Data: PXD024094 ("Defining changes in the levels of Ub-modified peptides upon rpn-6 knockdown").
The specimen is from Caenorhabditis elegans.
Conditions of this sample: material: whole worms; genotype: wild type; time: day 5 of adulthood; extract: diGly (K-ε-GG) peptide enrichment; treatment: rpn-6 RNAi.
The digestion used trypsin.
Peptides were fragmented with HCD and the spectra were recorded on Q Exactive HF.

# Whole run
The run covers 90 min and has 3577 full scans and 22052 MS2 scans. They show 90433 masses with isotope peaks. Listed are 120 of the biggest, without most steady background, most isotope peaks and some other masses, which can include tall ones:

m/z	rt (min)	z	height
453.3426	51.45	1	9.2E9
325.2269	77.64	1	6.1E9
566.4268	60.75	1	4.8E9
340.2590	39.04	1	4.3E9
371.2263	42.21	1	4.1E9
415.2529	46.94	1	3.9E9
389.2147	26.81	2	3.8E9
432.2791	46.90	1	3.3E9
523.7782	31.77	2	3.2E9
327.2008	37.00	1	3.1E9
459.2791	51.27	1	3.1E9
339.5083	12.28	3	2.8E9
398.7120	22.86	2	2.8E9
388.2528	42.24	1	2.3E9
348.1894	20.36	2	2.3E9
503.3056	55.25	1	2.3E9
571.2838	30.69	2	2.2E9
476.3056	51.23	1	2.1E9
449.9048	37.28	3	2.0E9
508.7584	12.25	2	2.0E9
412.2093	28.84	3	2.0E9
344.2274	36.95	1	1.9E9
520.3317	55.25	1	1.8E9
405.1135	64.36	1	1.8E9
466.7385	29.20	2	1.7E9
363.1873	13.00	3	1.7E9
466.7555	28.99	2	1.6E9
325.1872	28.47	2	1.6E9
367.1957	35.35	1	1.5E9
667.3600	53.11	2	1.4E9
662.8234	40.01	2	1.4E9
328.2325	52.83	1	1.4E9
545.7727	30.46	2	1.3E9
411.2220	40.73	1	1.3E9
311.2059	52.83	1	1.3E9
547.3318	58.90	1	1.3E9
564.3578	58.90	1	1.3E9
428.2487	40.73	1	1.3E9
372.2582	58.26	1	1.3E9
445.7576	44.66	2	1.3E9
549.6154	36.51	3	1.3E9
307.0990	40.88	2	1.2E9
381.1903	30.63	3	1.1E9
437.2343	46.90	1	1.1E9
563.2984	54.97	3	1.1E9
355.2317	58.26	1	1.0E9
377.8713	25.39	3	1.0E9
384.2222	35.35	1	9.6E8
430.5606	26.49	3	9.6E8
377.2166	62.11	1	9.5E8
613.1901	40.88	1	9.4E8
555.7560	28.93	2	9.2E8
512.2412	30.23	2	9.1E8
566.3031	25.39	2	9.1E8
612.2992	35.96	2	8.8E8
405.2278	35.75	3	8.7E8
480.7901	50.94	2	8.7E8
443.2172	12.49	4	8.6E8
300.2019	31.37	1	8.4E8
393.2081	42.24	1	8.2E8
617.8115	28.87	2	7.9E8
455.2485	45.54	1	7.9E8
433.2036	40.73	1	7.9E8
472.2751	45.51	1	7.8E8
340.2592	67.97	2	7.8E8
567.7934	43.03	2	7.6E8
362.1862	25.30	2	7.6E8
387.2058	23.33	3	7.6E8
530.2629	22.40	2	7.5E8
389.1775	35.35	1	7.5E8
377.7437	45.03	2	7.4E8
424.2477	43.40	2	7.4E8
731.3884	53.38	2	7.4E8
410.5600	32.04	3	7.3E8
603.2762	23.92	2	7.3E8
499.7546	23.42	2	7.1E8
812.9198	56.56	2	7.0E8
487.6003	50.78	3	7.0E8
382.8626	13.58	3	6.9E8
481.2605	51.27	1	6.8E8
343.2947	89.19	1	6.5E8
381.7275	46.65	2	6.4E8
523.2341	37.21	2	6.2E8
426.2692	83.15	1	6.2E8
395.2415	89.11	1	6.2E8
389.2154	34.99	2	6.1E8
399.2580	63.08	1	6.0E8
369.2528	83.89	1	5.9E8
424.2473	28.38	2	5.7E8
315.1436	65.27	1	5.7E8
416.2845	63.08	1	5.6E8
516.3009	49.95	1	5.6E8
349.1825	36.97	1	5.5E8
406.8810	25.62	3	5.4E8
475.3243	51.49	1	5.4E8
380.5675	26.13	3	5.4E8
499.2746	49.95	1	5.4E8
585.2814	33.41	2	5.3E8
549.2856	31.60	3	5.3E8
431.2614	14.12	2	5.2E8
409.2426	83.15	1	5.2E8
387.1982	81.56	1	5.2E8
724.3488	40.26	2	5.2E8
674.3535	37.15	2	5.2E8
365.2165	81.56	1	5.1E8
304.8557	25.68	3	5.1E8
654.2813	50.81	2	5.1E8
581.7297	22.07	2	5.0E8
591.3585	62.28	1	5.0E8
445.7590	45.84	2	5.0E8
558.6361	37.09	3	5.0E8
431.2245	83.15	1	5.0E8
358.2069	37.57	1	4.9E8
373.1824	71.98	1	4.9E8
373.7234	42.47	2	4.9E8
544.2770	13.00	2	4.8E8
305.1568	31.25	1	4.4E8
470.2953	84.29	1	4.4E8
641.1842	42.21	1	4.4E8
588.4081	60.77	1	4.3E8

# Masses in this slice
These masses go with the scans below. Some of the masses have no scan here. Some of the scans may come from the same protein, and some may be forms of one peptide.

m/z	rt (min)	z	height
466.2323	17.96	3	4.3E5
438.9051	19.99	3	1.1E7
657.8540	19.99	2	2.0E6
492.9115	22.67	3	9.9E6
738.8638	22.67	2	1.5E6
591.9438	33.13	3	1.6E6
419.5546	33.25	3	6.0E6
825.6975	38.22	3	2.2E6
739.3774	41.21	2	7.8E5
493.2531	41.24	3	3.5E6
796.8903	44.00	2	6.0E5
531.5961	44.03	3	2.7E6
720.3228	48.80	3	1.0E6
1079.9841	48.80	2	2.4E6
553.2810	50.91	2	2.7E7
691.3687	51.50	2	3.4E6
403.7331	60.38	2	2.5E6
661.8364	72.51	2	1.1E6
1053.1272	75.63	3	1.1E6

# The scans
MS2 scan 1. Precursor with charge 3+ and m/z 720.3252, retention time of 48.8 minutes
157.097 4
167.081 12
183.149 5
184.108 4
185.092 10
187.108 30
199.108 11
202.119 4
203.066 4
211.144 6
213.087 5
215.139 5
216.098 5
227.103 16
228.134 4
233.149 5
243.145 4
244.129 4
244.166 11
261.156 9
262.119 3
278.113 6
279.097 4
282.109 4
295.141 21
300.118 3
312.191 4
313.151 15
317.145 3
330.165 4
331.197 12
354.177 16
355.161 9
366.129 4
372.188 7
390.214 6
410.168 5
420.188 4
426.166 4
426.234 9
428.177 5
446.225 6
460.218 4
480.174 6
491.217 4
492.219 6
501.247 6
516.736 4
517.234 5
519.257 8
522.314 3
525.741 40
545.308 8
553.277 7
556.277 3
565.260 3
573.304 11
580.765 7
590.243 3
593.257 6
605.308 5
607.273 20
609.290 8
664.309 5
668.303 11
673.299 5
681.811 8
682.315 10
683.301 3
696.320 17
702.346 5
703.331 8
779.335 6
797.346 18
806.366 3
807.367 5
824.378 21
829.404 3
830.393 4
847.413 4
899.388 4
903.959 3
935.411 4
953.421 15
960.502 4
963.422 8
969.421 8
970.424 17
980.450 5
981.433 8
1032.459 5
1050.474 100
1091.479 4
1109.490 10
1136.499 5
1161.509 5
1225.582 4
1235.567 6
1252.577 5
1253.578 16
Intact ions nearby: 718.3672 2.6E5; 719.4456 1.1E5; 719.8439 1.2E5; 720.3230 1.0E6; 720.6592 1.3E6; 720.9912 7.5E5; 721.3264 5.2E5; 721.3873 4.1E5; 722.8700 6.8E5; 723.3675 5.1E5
Call: (+42.01)-SK(+114.04)FYDPSQPEQSYDSPK
Estimated confidence: high, 99%
Source protein: Uncharacterized protein C48B4.10 (C48B4.10, P34364)
Peaks accounted for: y3-H2O^2+ 157.10; internal-PS-H2O 167.08; internal-PS 185.09; internal-PE-CO 199.11; internal-DS 203.07; internal-DP 213.09; internal-SQ 216.10; internal-PE 227.10; y2 244.17; internal-YD 279.10; internal-DPS-H2O 282.11; internal-PSQ-H2O 295.14; internal-DPS 300.12; internal-PSQ 313.15; y3 331.20; b2-H2O 354.18; b2-NH3 355.16; internal-SYD 366.13; b2 372.19; internal-K(+114.04)F 390.21; internal-FYD 426.17; internal-DPSQ 428.18; y4 446.23; b7^2+ 491.22; b3-H2O 501.25; y9-H2O^2+ 516.74; b3 519.26; y9^2+ 525.74; internal-K(+114.04)FY 553.28; y10-H2O^2+ 580.77; y5 609.29; b4-H2O 664.31; b10^2+ 668.30; y12-NH3^2+ 673.30; y12^2+ 681.81; b4 682.32; y6 696.32; b5-H2O 779.34; b5 797.35; y7-H2O 806.37; y7 824.38; y8-H2O 935.41; y8 953.42; b7-H2O 963.42; b7 981.43; y9-H2O 1032.46; y9 1050.47; b8-H2O 1091.48; b8 1109.49; y10-NH3 1161.51

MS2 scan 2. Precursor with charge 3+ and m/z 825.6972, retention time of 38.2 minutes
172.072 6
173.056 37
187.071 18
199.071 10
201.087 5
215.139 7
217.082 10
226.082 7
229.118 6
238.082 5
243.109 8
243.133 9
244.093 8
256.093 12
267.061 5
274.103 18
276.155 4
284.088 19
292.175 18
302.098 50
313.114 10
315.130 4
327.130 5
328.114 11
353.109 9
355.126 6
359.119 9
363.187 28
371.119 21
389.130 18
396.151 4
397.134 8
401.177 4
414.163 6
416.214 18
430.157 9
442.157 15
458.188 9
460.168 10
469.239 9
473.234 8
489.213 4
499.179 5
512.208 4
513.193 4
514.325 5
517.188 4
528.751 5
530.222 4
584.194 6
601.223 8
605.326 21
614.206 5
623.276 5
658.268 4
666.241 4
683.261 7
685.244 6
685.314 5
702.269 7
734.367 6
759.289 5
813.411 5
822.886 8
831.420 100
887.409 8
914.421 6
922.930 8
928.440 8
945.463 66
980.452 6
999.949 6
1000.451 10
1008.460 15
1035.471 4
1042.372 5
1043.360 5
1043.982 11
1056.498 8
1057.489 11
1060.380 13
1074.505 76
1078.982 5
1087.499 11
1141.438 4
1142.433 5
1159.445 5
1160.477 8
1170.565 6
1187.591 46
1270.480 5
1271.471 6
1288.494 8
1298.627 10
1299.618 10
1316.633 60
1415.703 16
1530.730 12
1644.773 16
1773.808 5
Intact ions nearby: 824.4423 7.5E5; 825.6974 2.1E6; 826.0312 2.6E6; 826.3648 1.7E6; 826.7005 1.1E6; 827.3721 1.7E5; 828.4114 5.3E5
Call: DGESAGNAENDVEIENPEK(+114.04)SEK
Estimated confidence: high, 99%
Source protein: Ubiquitin carboxyl-terminal hydrolase (CELE_Y55F3AM.9, Q9N370)
Peaks accounted for: internal-GN 172.07; b2 173.06; internal-GE 187.07; internal-ES-H2O 199.07; internal-AE 201.09; internal-EI-CO 215.14; internal-ES 217.08; internal-EN-H2O 226.08; internal-VE 229.12; internal-AGN 243.11; internal-EI 243.13; internal-EN 244.09; a3 274.10; y2 276.16; b3-H2O 284.09; b3 302.10; internal-NAE 315.13; internal-END 359.12; y3 363.19; b4-H2O 371.12; b4 389.13; y6^2+ 416.21; internal-AEND 430.16; b5-H2O 442.16; internal-ENDV 458.19; b5 460.17; internal-PEK(+114.04) 469.24; y7^2+ 473.23; b6-H2O 499.18; b6 517.19; y8-H2O^2+ 528.75; y4 605.33; b7-NH3 614.21; b8-NH3 685.24; internal-PEK(+114.04)SE 685.31; b8 702.27; y5 734.37; y6-H2O 813.41; y13^2+ 822.89; y6 831.42; y14^2+ 887.41; y15-NH3^2+ 914.42; y15^2+ 922.93; y7-NH3 928.44; y7 945.46; y17-NH3^2+ 999.95; y17-NH3^2+ 13C 1000.45; y17^2+ 1008.46; y18-NH3^2+ 1035.47; b11-H2O 1042.37; b11-NH3 1043.36; y18^2+ 1043.98; y8-H2O 1056.50; y8-NH3 1057.49; b11 1060.38; y8 1074.51; y19-NH3^2+ 1078.98; y19^2+ 1087.50; b12-H2O 1141.44; b12-NH3 1142.43; b12 1159.45; y9-NH3 1170.57; y9 1187.59; b13-H2O 1270.48; b13-NH3 1271.47; b13 1288.49; y10-H2O 1298.63; y10 1316.63; y11 1415.70; y12 1530.73; y13 1644.77; y14 1773.81

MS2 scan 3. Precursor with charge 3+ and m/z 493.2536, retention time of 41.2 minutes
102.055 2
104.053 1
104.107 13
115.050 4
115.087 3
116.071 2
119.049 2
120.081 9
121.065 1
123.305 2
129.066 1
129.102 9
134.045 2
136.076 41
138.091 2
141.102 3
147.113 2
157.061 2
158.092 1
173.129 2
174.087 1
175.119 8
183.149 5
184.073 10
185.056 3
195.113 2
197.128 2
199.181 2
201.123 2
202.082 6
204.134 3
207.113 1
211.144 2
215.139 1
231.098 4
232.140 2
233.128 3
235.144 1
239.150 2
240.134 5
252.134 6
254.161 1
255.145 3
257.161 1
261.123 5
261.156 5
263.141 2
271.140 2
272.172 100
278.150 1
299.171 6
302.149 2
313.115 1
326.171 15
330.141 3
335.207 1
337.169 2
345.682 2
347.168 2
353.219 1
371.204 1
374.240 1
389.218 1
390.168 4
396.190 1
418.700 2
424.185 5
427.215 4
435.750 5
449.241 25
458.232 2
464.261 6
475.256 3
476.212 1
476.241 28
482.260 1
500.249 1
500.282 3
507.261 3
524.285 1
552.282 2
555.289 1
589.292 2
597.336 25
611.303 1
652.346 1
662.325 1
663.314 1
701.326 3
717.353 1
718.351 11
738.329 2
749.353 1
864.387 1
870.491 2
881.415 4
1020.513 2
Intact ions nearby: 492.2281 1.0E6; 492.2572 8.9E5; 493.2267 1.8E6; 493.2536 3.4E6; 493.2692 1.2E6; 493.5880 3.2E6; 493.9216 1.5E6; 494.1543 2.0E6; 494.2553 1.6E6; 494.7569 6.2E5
Call: SNQKPYYPIDPR
Estimated confidence: high, 99%
Source protein: MD-2-related lipid-recognition domain-containing protein (C17F4.7, Q9BKP8)
Peaks accounted for: immonium Y 136.08; y1-NH3 158.09; a2 174.09; y1 175.12; internal-PI-CO 183.15; b2-H2O 184.07; b2-NH3 185.06; b2 202.08; internal-PI 211.14; internal-PY-CO 233.13; y2-H2O 254.16; y2-NH3 255.15; internal-QK 257.16; internal-PY 261.12; y2 272.17; b5^2+ 278.15; y5^2+ 299.17; a3 302.15; b3-NH3 313.12; internal-PID 326.17; b3 330.14; internal-NQK 371.20; internal-KPY 389.22; internal-PYY 424.19; b4 458.23; y4 500.28; internal-KPYY 552.28; b5 555.29; y5 597.34; b6-NH3 701.33; b6 718.35; internal-PYYPID 749.35; b7-NH3 864.39; b7 881.42; y8 1020.51

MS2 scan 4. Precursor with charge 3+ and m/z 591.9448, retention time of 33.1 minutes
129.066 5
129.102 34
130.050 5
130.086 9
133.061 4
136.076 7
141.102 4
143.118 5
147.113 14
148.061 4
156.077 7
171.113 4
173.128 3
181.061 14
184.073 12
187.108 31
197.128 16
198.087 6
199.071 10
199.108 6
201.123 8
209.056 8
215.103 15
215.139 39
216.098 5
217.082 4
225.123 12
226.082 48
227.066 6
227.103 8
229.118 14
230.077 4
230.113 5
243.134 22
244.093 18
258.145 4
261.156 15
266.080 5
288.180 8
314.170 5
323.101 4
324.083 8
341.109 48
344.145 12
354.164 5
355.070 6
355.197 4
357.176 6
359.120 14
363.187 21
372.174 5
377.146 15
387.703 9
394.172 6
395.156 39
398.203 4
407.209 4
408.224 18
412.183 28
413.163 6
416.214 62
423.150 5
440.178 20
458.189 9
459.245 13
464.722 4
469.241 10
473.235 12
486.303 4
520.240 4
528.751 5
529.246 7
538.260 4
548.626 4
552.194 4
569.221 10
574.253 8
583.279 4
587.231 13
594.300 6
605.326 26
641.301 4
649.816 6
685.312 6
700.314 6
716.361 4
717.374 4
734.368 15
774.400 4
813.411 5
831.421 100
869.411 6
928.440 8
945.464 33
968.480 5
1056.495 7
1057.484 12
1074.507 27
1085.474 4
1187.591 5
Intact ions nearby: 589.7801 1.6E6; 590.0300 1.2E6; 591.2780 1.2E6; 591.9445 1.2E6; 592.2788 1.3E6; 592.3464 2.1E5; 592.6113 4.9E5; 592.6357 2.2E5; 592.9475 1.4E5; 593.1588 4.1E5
Against scan 2, the neutral mass is about 701.26 Da lighter. Recurring here: scan 2's y4, y5, y6, y6^2+, y7, y7^2+, y8 and y9. Shifted by that mass: scan 2's b11 to 359.12 (b3 here), b12 to 458.19 (b4 here), b13 to 587.23 (b5 here).
Call: ENDVEIENPEK(+114.04)SEK
Estimated confidence: high, 99%
Source protein: Ubiquitin carboxyl-terminal hydrolase (CELE_Y55F3AM.9, Q9N370)
Peaks accounted for: y1-H2O 129.10; y1-NH3 130.09; y1 147.11; internal-DV-CO 187.11; internal-SE-H2O 199.07; internal-PE-CO 199.11; internal-VE-CO 201.12; internal-DV 215.10; internal-EI-CO 215.14; a2 216.10; internal-SE 217.08; internal-EI-H2O 225.12; b2-H2O 226.08; b2-NH3 227.07; internal-PE 227.10; internal-VE 229.12; internal-ND 230.08; internal-EI 243.13; b2 244.09; y2-H2O 258.15; b3-H2O 341.11; internal-DVE 344.15; internal-EIE-H2O 354.16; internal-IEN 357.18; b3 359.12; y3 363.19; internal-EIE 372.17; y6-H2O^2+ 407.21; y6^2+ 416.21; b4-H2O 440.18; b4 458.19; y7-NH3^2+ 464.72; internal-PEK(+114.04) 469.24; y7^2+ 473.24; y8-H2O^2+ 528.75; y8-NH3^2+ 529.25; b5-H2O 569.22; b5 587.23; y9^2+ 594.30; y4 605.33; y10-H2O^2+ 649.82; internal-PEK(+114.04)SE 685.31; b6 700.31; y5-H2O 716.36; y5 734.37; y6-H2O 813.41; y6 831.42; y7-NH3 928.44; y7 945.46; y8-H2O 1056.50; y8-NH3 1057.48; y8 1074.51; y9 1187.59

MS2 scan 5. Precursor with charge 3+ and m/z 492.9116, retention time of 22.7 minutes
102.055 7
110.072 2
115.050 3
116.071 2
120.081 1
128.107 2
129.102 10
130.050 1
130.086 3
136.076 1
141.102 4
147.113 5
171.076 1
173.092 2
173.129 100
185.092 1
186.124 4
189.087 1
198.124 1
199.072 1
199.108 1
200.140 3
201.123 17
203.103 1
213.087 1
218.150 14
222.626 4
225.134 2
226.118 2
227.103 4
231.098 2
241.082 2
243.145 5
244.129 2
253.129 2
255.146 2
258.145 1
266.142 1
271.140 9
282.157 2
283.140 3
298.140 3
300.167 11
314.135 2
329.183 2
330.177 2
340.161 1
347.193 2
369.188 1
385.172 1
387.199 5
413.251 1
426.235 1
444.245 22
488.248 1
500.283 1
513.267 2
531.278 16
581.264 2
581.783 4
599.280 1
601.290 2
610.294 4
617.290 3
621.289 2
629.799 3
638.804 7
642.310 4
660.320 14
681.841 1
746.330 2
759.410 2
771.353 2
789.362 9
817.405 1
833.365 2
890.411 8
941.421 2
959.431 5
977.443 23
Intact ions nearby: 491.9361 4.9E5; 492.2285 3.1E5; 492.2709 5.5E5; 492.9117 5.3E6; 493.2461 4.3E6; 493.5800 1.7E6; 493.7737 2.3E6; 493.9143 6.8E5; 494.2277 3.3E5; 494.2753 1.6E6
Call: SLGK(+114.04)STEESPEAK
Estimated confidence: high, 99%
Source protein: Ubiquitin carboxyl-terminal hydrolase (CELE_Y55F3AM.9, Q9N370)
Peaks accounted for: immonium E 102.06; y1-H2O 129.10; y1-NH3 130.09; y1 147.11; internal-ST-H2O 171.08; a2 173.13; internal-SP 185.09; internal-ST 189.09; internal-PE-CO 199.11; y2-H2O 200.14; b2 201.12; internal-TE-CO 203.10; internal-TE-H2O 213.09; y2 218.15; y4^2+ 222.63; internal-PE 227.10; internal-TE 231.10; b3 258.15; y5^2+ 266.14; internal-PEA 298.14; internal-GK(+114.04) 300.17; internal-ESP 314.14; y3-H2O 329.18; internal-K(+114.04)S 330.18; y3 347.19; internal-GK(+114.04)S-H2O 369.19; internal-SPEA 385.17; internal-GK(+114.04)S 387.20; internal-LGK(+114.04) 413.25; y4-H2O 426.24; y4 444.25; internal-GK(+114.04)ST 488.25; b4 500.28; y5-H2O 513.27; y5 531.28; y10-H2O^2+ 601.29; y10^2+ 610.29; b11-H2O^2+ 621.29; y11-H2O^2+ 629.80; y11^2+ 638.80; y6-H2O 642.31; y6 660.32; y7-H2O 771.35; y7 789.36; b7 817.41; y8 890.41; y9-H2O 959.43; y9 977.44

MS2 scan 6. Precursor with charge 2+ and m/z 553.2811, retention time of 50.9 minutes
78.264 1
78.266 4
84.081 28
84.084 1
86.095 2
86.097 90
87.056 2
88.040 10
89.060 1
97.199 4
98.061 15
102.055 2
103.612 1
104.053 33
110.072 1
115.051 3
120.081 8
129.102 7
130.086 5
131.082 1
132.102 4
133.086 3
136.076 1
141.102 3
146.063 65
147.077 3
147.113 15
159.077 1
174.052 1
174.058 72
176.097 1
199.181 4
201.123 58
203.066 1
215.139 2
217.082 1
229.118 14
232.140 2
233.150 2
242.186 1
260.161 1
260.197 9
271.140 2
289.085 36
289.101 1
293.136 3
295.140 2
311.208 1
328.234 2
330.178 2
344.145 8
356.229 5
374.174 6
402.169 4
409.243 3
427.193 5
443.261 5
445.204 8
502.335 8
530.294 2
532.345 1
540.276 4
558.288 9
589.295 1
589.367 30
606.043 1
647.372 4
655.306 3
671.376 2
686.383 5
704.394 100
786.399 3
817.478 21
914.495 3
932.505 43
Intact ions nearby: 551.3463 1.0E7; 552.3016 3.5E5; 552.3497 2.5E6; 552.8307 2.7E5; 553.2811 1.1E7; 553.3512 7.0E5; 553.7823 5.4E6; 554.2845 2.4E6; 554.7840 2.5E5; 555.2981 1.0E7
Call: (+42.01)-MDIDSK(+114.04)IK
Estimated confidence: high, 98%
Source protein: Nematode cuticle collagen N-terminal domain-containing protein (col-119, Q18799)
Peaks accounted for: immonium K-NH3 84.08; immonium L/I 86.10; immonium D 88.04; immonium M 104.05; y1-H2O 129.10; y1-NH3 130.09; a1 146.06; y1 147.11; b1 174.06; internal-DI-CO 201.12; internal-DS 203.07; internal-DI 229.12; y2-H2O 242.19; y2 260.20; b2 289.09; internal-K(+114.04)I-CO 328.23; internal-SK(+114.04) 330.18; internal-DID 344.15; internal-K(+114.04)I 356.23; a3 374.17; b3 402.17; y6^2+ 409.24; internal-DSK(+114.04)-H2O 427.19; internal-SK(+114.04)I 443.26; internal-DSK(+114.04) 445.20; y3 502.34; internal-IDSK(+114.04) 558.29; y4 589.37; y5-H2O 686.38; y5 704.39; y6 817.48; y7-H2O 914.50; y7 932.51

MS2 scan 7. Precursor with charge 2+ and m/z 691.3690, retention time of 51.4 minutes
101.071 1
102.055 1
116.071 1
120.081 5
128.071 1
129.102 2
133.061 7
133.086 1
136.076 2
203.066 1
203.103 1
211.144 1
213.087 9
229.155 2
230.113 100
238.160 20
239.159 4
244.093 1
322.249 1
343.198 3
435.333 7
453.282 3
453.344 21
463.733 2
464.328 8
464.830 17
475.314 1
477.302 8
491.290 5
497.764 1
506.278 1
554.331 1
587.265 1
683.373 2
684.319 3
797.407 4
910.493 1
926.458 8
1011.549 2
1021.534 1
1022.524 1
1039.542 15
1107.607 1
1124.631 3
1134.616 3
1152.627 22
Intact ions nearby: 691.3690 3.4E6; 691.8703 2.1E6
Call: K(+114.04)PLTENEIIPN
Estimated confidence: high, 99%
Source protein: E3 ubiquitin-protein ligase CHIP (chn-1, G5ECY6)
Peaks accounted for: immonium E 102.06; y1 133.06; internal-PL 211.14; y2-NH3 213.09; y2 230.11; internal-EN 244.09; y3 343.20; b3 453.28; b7^2+ 463.73; b4 554.33; b5 683.37; internal-PLTENE 684.32; b7 926.46; a8 1011.55; b8-H2O 1021.53; b8-NH3 1022.52; b8 1039.54; a9 1124.63; b9-H2O 1134.62; b9 1152.63

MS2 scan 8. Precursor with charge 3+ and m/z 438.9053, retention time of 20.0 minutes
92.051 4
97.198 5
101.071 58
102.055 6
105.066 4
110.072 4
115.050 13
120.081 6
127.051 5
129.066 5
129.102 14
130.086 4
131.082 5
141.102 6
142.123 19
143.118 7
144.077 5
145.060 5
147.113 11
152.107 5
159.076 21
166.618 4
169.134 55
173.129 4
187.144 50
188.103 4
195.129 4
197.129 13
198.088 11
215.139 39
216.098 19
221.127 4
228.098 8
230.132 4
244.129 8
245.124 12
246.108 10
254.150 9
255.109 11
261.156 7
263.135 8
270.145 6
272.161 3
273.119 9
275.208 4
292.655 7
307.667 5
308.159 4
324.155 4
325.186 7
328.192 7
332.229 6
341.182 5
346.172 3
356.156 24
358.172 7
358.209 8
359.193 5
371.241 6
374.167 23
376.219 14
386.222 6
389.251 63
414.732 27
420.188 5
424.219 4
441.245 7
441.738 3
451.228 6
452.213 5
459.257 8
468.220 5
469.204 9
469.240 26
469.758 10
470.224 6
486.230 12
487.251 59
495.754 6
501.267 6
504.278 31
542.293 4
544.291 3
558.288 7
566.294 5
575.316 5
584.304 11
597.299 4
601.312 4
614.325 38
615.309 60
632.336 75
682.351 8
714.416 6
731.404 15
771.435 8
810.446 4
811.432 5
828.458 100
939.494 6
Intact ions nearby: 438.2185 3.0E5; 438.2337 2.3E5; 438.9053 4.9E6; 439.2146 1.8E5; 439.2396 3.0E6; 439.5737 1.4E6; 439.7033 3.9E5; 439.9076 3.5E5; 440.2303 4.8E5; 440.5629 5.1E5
Call: ITGSQPVQDK(+114.04)K
Estimated confidence: high, 99%
Source protein: RAB family (rab-1, Q9UAQ6)
Peaks accounted for: immonium Q 101.07; internal-GS-H2O 127.05; y1-H2O 129.10; y1-NH3 130.09; internal-TG-CO 131.08; internal-GS 145.06; y1 147.11; internal-TG 159.08; a2 187.14; internal-SQ-CO 188.10; y2^2+ 195.13; b2-H2O 197.13; internal-SQ-H2O 198.09; b2 215.14; internal-SQ 216.10; internal-TGS-H2O 228.10; y3-NH3^2+ 244.13; internal-TGS 246.11; b3-H2O 254.15; internal-GSQ-H2O 255.11; b3 272.16; internal-GSQ 273.12; y4-H2O^2+ 307.67; y4-NH3^2+ 308.16; internal-QPV 325.19; b4-H2O 341.18; internal-DK(+114.04) 358.17; b4 359.19; y2-H2O 371.24; internal-TGSQ 374.17; y2 389.25; y6^2+ 414.73; a5 459.26; b5-H2O 469.24; y7-H2O^2+ 469.76; b5-NH3 470.22; internal-QDK(+114.04) 486.23; b5 487.25; y3 504.28; b6-H2O 566.29; b6 584.30; y10^2+ 601.31; y4-H2O 614.33; y4-NH3 615.31; y4 632.34; internal-PVQDK(+114.04) 682.35; y5 731.40; y6-H2O 810.45; b8 811.43; y6 828.46; y7-NH3 939.49

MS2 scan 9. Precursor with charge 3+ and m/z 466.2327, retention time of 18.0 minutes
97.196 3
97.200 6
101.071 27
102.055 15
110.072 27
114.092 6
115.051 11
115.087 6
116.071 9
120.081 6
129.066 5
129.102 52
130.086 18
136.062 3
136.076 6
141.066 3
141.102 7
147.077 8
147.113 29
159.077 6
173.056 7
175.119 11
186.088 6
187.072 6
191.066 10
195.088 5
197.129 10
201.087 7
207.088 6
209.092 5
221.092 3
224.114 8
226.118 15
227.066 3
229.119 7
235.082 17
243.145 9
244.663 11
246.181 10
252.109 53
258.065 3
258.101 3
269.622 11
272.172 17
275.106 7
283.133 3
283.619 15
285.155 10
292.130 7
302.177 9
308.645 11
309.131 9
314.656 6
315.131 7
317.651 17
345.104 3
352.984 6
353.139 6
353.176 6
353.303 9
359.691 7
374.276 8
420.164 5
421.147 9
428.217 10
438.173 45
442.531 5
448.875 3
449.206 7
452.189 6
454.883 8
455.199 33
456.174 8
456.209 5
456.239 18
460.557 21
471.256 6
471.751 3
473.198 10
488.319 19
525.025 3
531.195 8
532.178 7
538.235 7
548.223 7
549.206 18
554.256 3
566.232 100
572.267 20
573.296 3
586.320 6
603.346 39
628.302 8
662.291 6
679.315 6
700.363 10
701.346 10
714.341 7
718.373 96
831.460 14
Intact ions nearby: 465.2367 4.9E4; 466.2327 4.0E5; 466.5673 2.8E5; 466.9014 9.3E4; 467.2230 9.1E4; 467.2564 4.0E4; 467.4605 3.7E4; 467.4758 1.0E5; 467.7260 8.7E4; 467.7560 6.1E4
Call: NHGEQIDDNKVK
Estimated confidence: high, 99%
Source protein: MD-2-related lipid-recognition domain-containing protein (C17F4.7, Q9BKP8)
Peaks accounted for: immonium Q 101.07; immonium E 102.06; immonium H 110.07; y1-H2O 129.10; y1-NH3 130.09; y1 147.11; internal-GE-CO 159.08; internal-GE 187.07; internal-HG 195.09; a2 224.11; internal-ID 229.12; b2-NH3 235.08; internal-NK 243.15; y4^2+ 244.66; y2 246.18; b2 252.11; b5-NH3^2+ 275.11; b5^2+ 283.62; y5^2+ 302.18; b3 309.13; internal-GEQ 315.13; internal-DDN 345.10; y6^2+ 359.69; y3 374.28; b4-H2O 420.16; b4-NH3 421.15; y11^3+ 428.22; b4 438.17; internal-HGEQ 452.19; precursor-NH3^3+ 460.56; y8-H2O^2+ 471.26; y8-NH3^2+ 471.75; internal-DDNK 473.20; y4 488.32; a5 538.24; b5-H2O 548.22; b5-NH3 549.21; b5 566.23; y10^2+ 573.30; y5-NH3 586.32; y5 603.35; b6-NH3 662.29; b6 679.32; y6-H2O 700.36; y6-NH3 701.35; y6 718.37; y7 831.46

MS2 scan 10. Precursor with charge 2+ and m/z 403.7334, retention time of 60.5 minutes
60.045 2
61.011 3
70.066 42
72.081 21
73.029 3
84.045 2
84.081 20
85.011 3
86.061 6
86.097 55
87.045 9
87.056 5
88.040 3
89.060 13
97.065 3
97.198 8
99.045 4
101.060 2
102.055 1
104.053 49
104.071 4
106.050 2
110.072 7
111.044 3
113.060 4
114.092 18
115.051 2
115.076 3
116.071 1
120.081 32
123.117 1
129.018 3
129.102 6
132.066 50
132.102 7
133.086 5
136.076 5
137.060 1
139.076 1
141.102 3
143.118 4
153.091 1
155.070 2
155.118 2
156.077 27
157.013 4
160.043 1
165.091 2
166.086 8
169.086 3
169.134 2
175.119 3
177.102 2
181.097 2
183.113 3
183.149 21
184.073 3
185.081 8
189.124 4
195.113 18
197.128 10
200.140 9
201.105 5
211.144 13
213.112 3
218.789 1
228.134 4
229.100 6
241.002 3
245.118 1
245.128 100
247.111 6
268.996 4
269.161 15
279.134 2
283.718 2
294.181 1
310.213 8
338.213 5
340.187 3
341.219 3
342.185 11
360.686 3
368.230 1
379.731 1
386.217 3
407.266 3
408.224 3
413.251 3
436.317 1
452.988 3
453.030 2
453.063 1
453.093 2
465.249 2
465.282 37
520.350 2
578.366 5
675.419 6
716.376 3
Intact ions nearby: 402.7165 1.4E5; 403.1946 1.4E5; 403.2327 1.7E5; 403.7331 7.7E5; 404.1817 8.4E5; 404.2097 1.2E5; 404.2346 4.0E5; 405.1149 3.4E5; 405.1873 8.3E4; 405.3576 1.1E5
Call: MPIPVIH
Estimated confidence: high, 98%
Source protein: Probable fumarate hydratase, mitochondrial (fum-1, O17214)
Peaks accounted for: immonium P 70.07; immonium V 72.08; immonium L/I 86.10; immonium M 104.05; immonium H 110.07; y1 156.08; a2 201.11; b2 229.10; y2 269.16; internal-IPV 310.21; y6^2+ 338.21; b3 342.19; y3 368.23; internal-PIPV 407.27; y4 465.28; internal-PIPVI 520.35; y5 578.37; y6 675.42

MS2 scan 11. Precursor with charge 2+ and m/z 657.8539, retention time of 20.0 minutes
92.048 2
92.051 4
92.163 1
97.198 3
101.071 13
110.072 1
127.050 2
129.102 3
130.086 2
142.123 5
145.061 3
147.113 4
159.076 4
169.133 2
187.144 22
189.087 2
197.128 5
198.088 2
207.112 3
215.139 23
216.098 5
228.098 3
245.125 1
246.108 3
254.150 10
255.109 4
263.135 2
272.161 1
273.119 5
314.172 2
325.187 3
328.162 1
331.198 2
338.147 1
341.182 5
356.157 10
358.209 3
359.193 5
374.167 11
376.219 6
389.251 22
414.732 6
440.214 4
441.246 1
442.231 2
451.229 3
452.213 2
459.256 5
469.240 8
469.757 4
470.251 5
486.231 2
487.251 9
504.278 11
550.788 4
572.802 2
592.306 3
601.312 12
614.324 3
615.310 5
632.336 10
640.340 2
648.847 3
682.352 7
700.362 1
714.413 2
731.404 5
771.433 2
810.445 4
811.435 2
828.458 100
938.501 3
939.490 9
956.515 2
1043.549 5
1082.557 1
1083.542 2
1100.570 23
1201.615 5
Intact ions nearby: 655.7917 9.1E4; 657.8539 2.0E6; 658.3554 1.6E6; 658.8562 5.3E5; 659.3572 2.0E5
Same neutral mass as scan 8, in a different charge state and at about the same time. Recurring here: that scan's y1, y2, y3, y4, y5, y6, y6^2+ and y10^2+.
Call: ITGSQPVQDK(+114.04)K
Estimated confidence: high, 99%
Source protein: RAB family (rab-1, Q9UAQ6)
Peaks accounted for: immonium Q 101.07; internal-GS-H2O 127.05; y1-H2O 129.10; y1-NH3 130.09; internal-GS 145.06; y1 147.11; internal-TG 159.08; a2 187.14; b2-H2O 197.13; internal-SQ-H2O 198.09; b2 215.14; internal-SQ 216.10; internal-TGS-H2O 228.10; internal-TGS 246.11; b3-H2O 254.15; internal-GSQ-H2O 255.11; b3 272.16; internal-GSQ 273.12; internal-QPV 325.19; a4 331.20; b4-H2O 341.18; b4 359.19; internal-TGSQ 374.17; y2 389.25; y6^2+ 414.73; internal-PVQD 440.21; a5 459.26; b5-H2O 469.24; y7-H2O^2+ 469.76; y7-NH3^2+ 470.25; internal-QDK(+114.04) 486.23; b5 487.25; y3 504.28; y9^2+ 550.79; y10-H2O^2+ 592.31; y10^2+ 601.31; y4-H2O 614.32; y4-NH3 615.31; y4 632.34; precursor-H2O^2+ 648.85; internal-PVQDK(+114.04) 682.35; y5 731.40; y6-H2O 810.45; b8 811.44; y6 828.46; y7-H2O 938.50; y7-NH3 939.49; y7 956.52; y8 1043.55; y9-H2O 1082.56; y9-NH3 1083.54; y9 1100.57; y10 1201.62

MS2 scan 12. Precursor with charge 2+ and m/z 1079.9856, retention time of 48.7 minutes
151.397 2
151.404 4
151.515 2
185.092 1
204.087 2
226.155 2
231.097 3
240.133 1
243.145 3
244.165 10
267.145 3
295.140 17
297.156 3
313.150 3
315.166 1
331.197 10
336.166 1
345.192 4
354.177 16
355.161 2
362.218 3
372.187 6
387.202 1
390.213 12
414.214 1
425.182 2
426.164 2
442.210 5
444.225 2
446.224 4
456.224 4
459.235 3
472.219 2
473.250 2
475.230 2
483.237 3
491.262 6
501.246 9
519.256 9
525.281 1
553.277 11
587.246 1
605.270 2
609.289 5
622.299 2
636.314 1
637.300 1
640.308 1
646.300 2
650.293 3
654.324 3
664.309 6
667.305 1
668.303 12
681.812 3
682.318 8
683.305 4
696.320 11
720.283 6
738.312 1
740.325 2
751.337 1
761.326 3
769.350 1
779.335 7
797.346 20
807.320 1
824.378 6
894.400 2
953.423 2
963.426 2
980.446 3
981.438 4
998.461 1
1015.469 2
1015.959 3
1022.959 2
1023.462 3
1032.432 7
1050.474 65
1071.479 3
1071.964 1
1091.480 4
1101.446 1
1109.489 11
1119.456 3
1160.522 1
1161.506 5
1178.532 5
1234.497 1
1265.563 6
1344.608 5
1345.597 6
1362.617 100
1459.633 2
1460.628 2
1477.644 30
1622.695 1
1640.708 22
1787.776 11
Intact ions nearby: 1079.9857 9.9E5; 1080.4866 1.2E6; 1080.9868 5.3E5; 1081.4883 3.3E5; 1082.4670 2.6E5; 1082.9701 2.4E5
The same neutral mass as scan 1, in a different charge state and at about the same time. The peaks in common include scan 1's y3, y4, y5, y6, y7, y8, y9 and y12^2+.
Call: (+42.01)-SK(+114.04)FYDPSQPEQSYDSPK
Estimated confidence: high, 99%
Source protein: Uncharacterized protein C48B4.10 (C48B4.10, P34364)
Peaks accounted for: internal-PS 185.09; y2-H2O 226.16; y2 244.17; internal-PSQ-H2O 295.14; internal-PSQ 313.15; y3 331.20; b2-H2O 354.18; b2-NH3 355.16; internal-K(+114.04)F-CO 362.22; b2 372.19; internal-K(+114.04)F 390.21; internal-FYD 426.16; y4 446.22; a3 491.26; b3-H2O 501.25; b3 519.26; internal-K(+114.04)FY 553.28; y5 609.29; a4 654.32; b4-H2O 664.31; internal-PSQPEQ 667.31; internal-K(+114.04)FYD 668.30; y12^2+ 681.81; b4 682.32; y6 696.32; internal-PEQSYD 720.28; a5 769.35; b5-H2O 779.34; b5 797.35; y7 824.38; b6 894.40; y8 953.42; b7-H2O 963.43; b7 981.44; y16^2+ 1015.47; y9 1050.47; b8-H2O 1091.48; b8 1109.49; y10-H2O 1160.52; y10-NH3 1161.51; y10 1178.53; y11 1265.56; y12-H2O 1344.61; y12-NH3 1345.60; y12 1362.62; y13-H2O 1459.63; y13-NH3 1460.63; y13 1477.64; y14-H2O 1622.70; y14 1640.71; y15 1787.78

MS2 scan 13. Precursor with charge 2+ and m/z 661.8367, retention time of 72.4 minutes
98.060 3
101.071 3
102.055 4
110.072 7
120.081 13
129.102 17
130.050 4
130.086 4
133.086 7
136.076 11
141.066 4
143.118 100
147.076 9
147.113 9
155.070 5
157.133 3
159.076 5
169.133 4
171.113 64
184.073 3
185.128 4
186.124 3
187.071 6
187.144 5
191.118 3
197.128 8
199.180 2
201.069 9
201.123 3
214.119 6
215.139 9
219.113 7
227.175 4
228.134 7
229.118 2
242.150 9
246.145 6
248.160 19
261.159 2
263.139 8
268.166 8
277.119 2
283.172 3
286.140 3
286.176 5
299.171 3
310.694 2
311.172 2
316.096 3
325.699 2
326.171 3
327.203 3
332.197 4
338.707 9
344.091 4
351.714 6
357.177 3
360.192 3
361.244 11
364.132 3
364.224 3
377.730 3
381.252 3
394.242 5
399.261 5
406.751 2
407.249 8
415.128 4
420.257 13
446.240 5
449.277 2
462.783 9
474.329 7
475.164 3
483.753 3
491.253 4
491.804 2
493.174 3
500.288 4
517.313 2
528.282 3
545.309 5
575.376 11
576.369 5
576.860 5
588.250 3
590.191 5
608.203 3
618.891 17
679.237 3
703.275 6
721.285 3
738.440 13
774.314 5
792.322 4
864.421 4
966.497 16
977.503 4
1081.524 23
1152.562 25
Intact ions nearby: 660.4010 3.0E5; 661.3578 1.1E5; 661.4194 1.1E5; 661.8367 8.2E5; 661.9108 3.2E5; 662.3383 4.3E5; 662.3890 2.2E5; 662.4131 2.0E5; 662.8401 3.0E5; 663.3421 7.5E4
Call: GLADC(+125.05)YTLITK
Estimated confidence: high, 99%
Source protein: Protein ced-11 (ced-11, P34641)
Peaks accounted for: y1-H2O 129.10; y1-NH3 130.09; immonium Y 136.08; a2 143.12; y1 147.11; internal-LA-CO 157.13; internal-AD-CO 159.08; b2 171.11; internal-LA 185.13; internal-AD 187.07; internal-TL-CO 187.14; internal-TL-H2O 197.13; internal-LI-CO 199.18; internal-TL 215.14; internal-LI 227.18; b3 242.15; y2 248.16; internal-DC(+125.05)-CO 316.10; internal-DC(+125.05) 344.09; b4 357.18; y3 361.24; internal-ADC(+125.05) 415.13; y4 474.33; internal-C(+125.05)YT-H2O 475.16; y7^2+ 483.75; internal-C(+125.05)YT 493.17; y5 575.38; internal-DC(+125.05)YT 608.20; y6 738.44; y7 966.50; y8 1081.52; y9 1152.56

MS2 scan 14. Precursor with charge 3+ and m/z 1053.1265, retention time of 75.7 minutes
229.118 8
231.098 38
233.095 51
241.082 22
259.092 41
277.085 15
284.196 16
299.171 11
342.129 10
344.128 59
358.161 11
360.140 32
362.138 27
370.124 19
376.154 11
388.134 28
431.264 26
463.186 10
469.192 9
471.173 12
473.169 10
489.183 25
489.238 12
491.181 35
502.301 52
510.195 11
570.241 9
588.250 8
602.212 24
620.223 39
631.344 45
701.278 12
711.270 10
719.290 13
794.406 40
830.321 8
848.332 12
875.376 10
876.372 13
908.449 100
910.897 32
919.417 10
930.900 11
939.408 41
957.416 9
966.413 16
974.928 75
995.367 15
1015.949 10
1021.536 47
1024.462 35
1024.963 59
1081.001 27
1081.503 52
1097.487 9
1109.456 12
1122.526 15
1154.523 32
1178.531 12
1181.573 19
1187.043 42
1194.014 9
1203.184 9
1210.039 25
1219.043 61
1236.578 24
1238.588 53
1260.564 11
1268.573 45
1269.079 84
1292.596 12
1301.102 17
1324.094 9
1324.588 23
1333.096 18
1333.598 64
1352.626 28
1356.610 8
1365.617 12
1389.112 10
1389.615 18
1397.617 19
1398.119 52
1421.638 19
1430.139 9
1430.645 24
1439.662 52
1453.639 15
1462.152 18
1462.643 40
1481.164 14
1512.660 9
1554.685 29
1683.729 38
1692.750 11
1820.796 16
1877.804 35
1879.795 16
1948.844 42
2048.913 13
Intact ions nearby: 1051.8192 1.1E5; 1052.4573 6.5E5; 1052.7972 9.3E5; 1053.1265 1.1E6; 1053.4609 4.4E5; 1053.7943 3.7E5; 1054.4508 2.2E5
Call: unassigned

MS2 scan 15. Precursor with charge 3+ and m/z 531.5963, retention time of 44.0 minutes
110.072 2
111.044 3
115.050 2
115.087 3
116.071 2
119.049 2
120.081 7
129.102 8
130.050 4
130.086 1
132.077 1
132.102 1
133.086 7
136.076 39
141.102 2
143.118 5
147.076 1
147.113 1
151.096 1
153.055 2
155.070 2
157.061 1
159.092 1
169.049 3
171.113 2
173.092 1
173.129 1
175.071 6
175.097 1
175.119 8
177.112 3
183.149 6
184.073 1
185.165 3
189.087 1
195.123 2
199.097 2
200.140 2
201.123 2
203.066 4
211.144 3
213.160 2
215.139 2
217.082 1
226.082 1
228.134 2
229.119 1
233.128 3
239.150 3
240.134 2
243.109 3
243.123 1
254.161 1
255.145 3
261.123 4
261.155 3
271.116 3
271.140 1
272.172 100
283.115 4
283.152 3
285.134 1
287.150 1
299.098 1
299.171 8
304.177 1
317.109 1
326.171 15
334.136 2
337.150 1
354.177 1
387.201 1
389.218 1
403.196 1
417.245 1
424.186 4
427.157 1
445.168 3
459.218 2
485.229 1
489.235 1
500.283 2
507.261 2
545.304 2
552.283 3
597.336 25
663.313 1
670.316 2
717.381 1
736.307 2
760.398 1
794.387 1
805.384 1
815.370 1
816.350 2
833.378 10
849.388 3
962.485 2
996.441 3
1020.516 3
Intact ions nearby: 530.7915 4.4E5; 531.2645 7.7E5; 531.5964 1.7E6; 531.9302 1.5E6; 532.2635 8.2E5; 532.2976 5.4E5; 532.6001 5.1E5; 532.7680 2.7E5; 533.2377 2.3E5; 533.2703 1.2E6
Compared with scan 3, the neutral mass is about 115.03 Da heavier. Shared peaks include that scan's y1, y2, y4, y5, y5^2+ and y8. Shifted by that mass: scan 3's b2 to 317.11 (b3 here), b3 to 445.17 (b4 here), b5 to 670.32 (b6 here), b6 to 833.38 (b7 here), b7 to 996.44 (b8 here).
Call: DSNQKPYYPIDPR
Estimated confidence: high, 99%
Source protein: MD-2-related lipid-recognition domain-containing protein (C17F4.7, Q9BKP8)
Peaks accounted for: immonium Y 136.08; a2 175.07; y1 175.12; internal-PI-CO 183.15; internal-ID-CO 201.12; b2 203.07; internal-PI 211.14; internal-ID 229.12; internal-PY-CO 233.13; internal-NQ 243.11; y2-H2O 254.16; y2-NH3 255.15; internal-PY 261.12; y2 272.17; b3-H2O 299.10; y5^2+ 299.17; b3 317.11; internal-PID 326.17; y3 387.20; internal-KPY 389.22; internal-PYY 424.19; b4-H2O 427.16; b4 445.17; internal-YPID 489.24; y4 500.28; internal-KPYY 552.28; y5 597.34; b6 670.32; y6 760.40; a7 805.38; b7-H2O 815.37; b7-NH3 816.35; b7 833.38; b8 996.44; y8 1020.52

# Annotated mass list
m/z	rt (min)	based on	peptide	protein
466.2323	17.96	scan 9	NHGEQIDDNKVK	C17F4.7
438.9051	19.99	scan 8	ITGSQPVQDK(+114.04)K	rab-1
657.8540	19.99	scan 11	ITGSQPVQDK(+114.04)K	rab-1
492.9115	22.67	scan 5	SLGK(+114.04)STEESPEAK	Ubiquitin carboxyl-terminal hydrolase (Q9N370)
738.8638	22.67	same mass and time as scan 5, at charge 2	SLGK(+114.04)STEESPEAK	Ubiquitin carboxyl-terminal hydrolase (Q9N370)
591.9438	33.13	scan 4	ENDVEIENPEK(+114.04)SEK	Ubiquitin carboxyl-terminal hydrolase (Q9N370)
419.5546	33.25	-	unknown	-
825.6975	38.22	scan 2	DGESAGNAENDVEIENPEK(+114.04)SEK	Ubiquitin carboxyl-terminal hydrolase (Q9N370)
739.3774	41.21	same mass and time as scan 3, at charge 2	SNQKPYYPIDPR	C17F4.7
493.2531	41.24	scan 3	SNQKPYYPIDPR	C17F4.7
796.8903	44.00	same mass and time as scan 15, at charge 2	DSNQKPYYPIDPR	C17F4.7
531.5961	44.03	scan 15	DSNQKPYYPIDPR	C17F4.7
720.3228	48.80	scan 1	(+42.01)-SK(+114.04)FYDPSQPEQSYDSPK	C48B4.10
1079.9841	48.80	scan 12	(+42.01)-SK(+114.04)FYDPSQPEQSYDSPK	C48B4.10
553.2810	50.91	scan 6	(+42.01)-MDIDSK(+114.04)IK	col-119
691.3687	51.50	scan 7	K(+114.04)PLTENEIIPN	chn-1
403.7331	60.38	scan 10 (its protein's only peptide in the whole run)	MPIPVIH	fum-1 (rests on one peptide)
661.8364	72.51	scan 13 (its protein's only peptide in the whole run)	GLADC(+125.05)YTLITK	ced-11 (rests on one peptide)
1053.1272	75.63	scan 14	unknown	-

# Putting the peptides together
- Scans 2, 4 and 5: 3 peptides of Ubiquitin carboxyl-terminal hydrolase (CELE_Y55F3AM.9, Q9N370). These scans cover residues 5-26 and 36-48 of its 379 residues.
- Scans 3, 9 and 15: 3 peptides of MD-2-related lipid-recognition domain-containing protein (C17F4.7, Q9BKP8). These scans cover residues 55-67 and 78-89 of its 186 residues.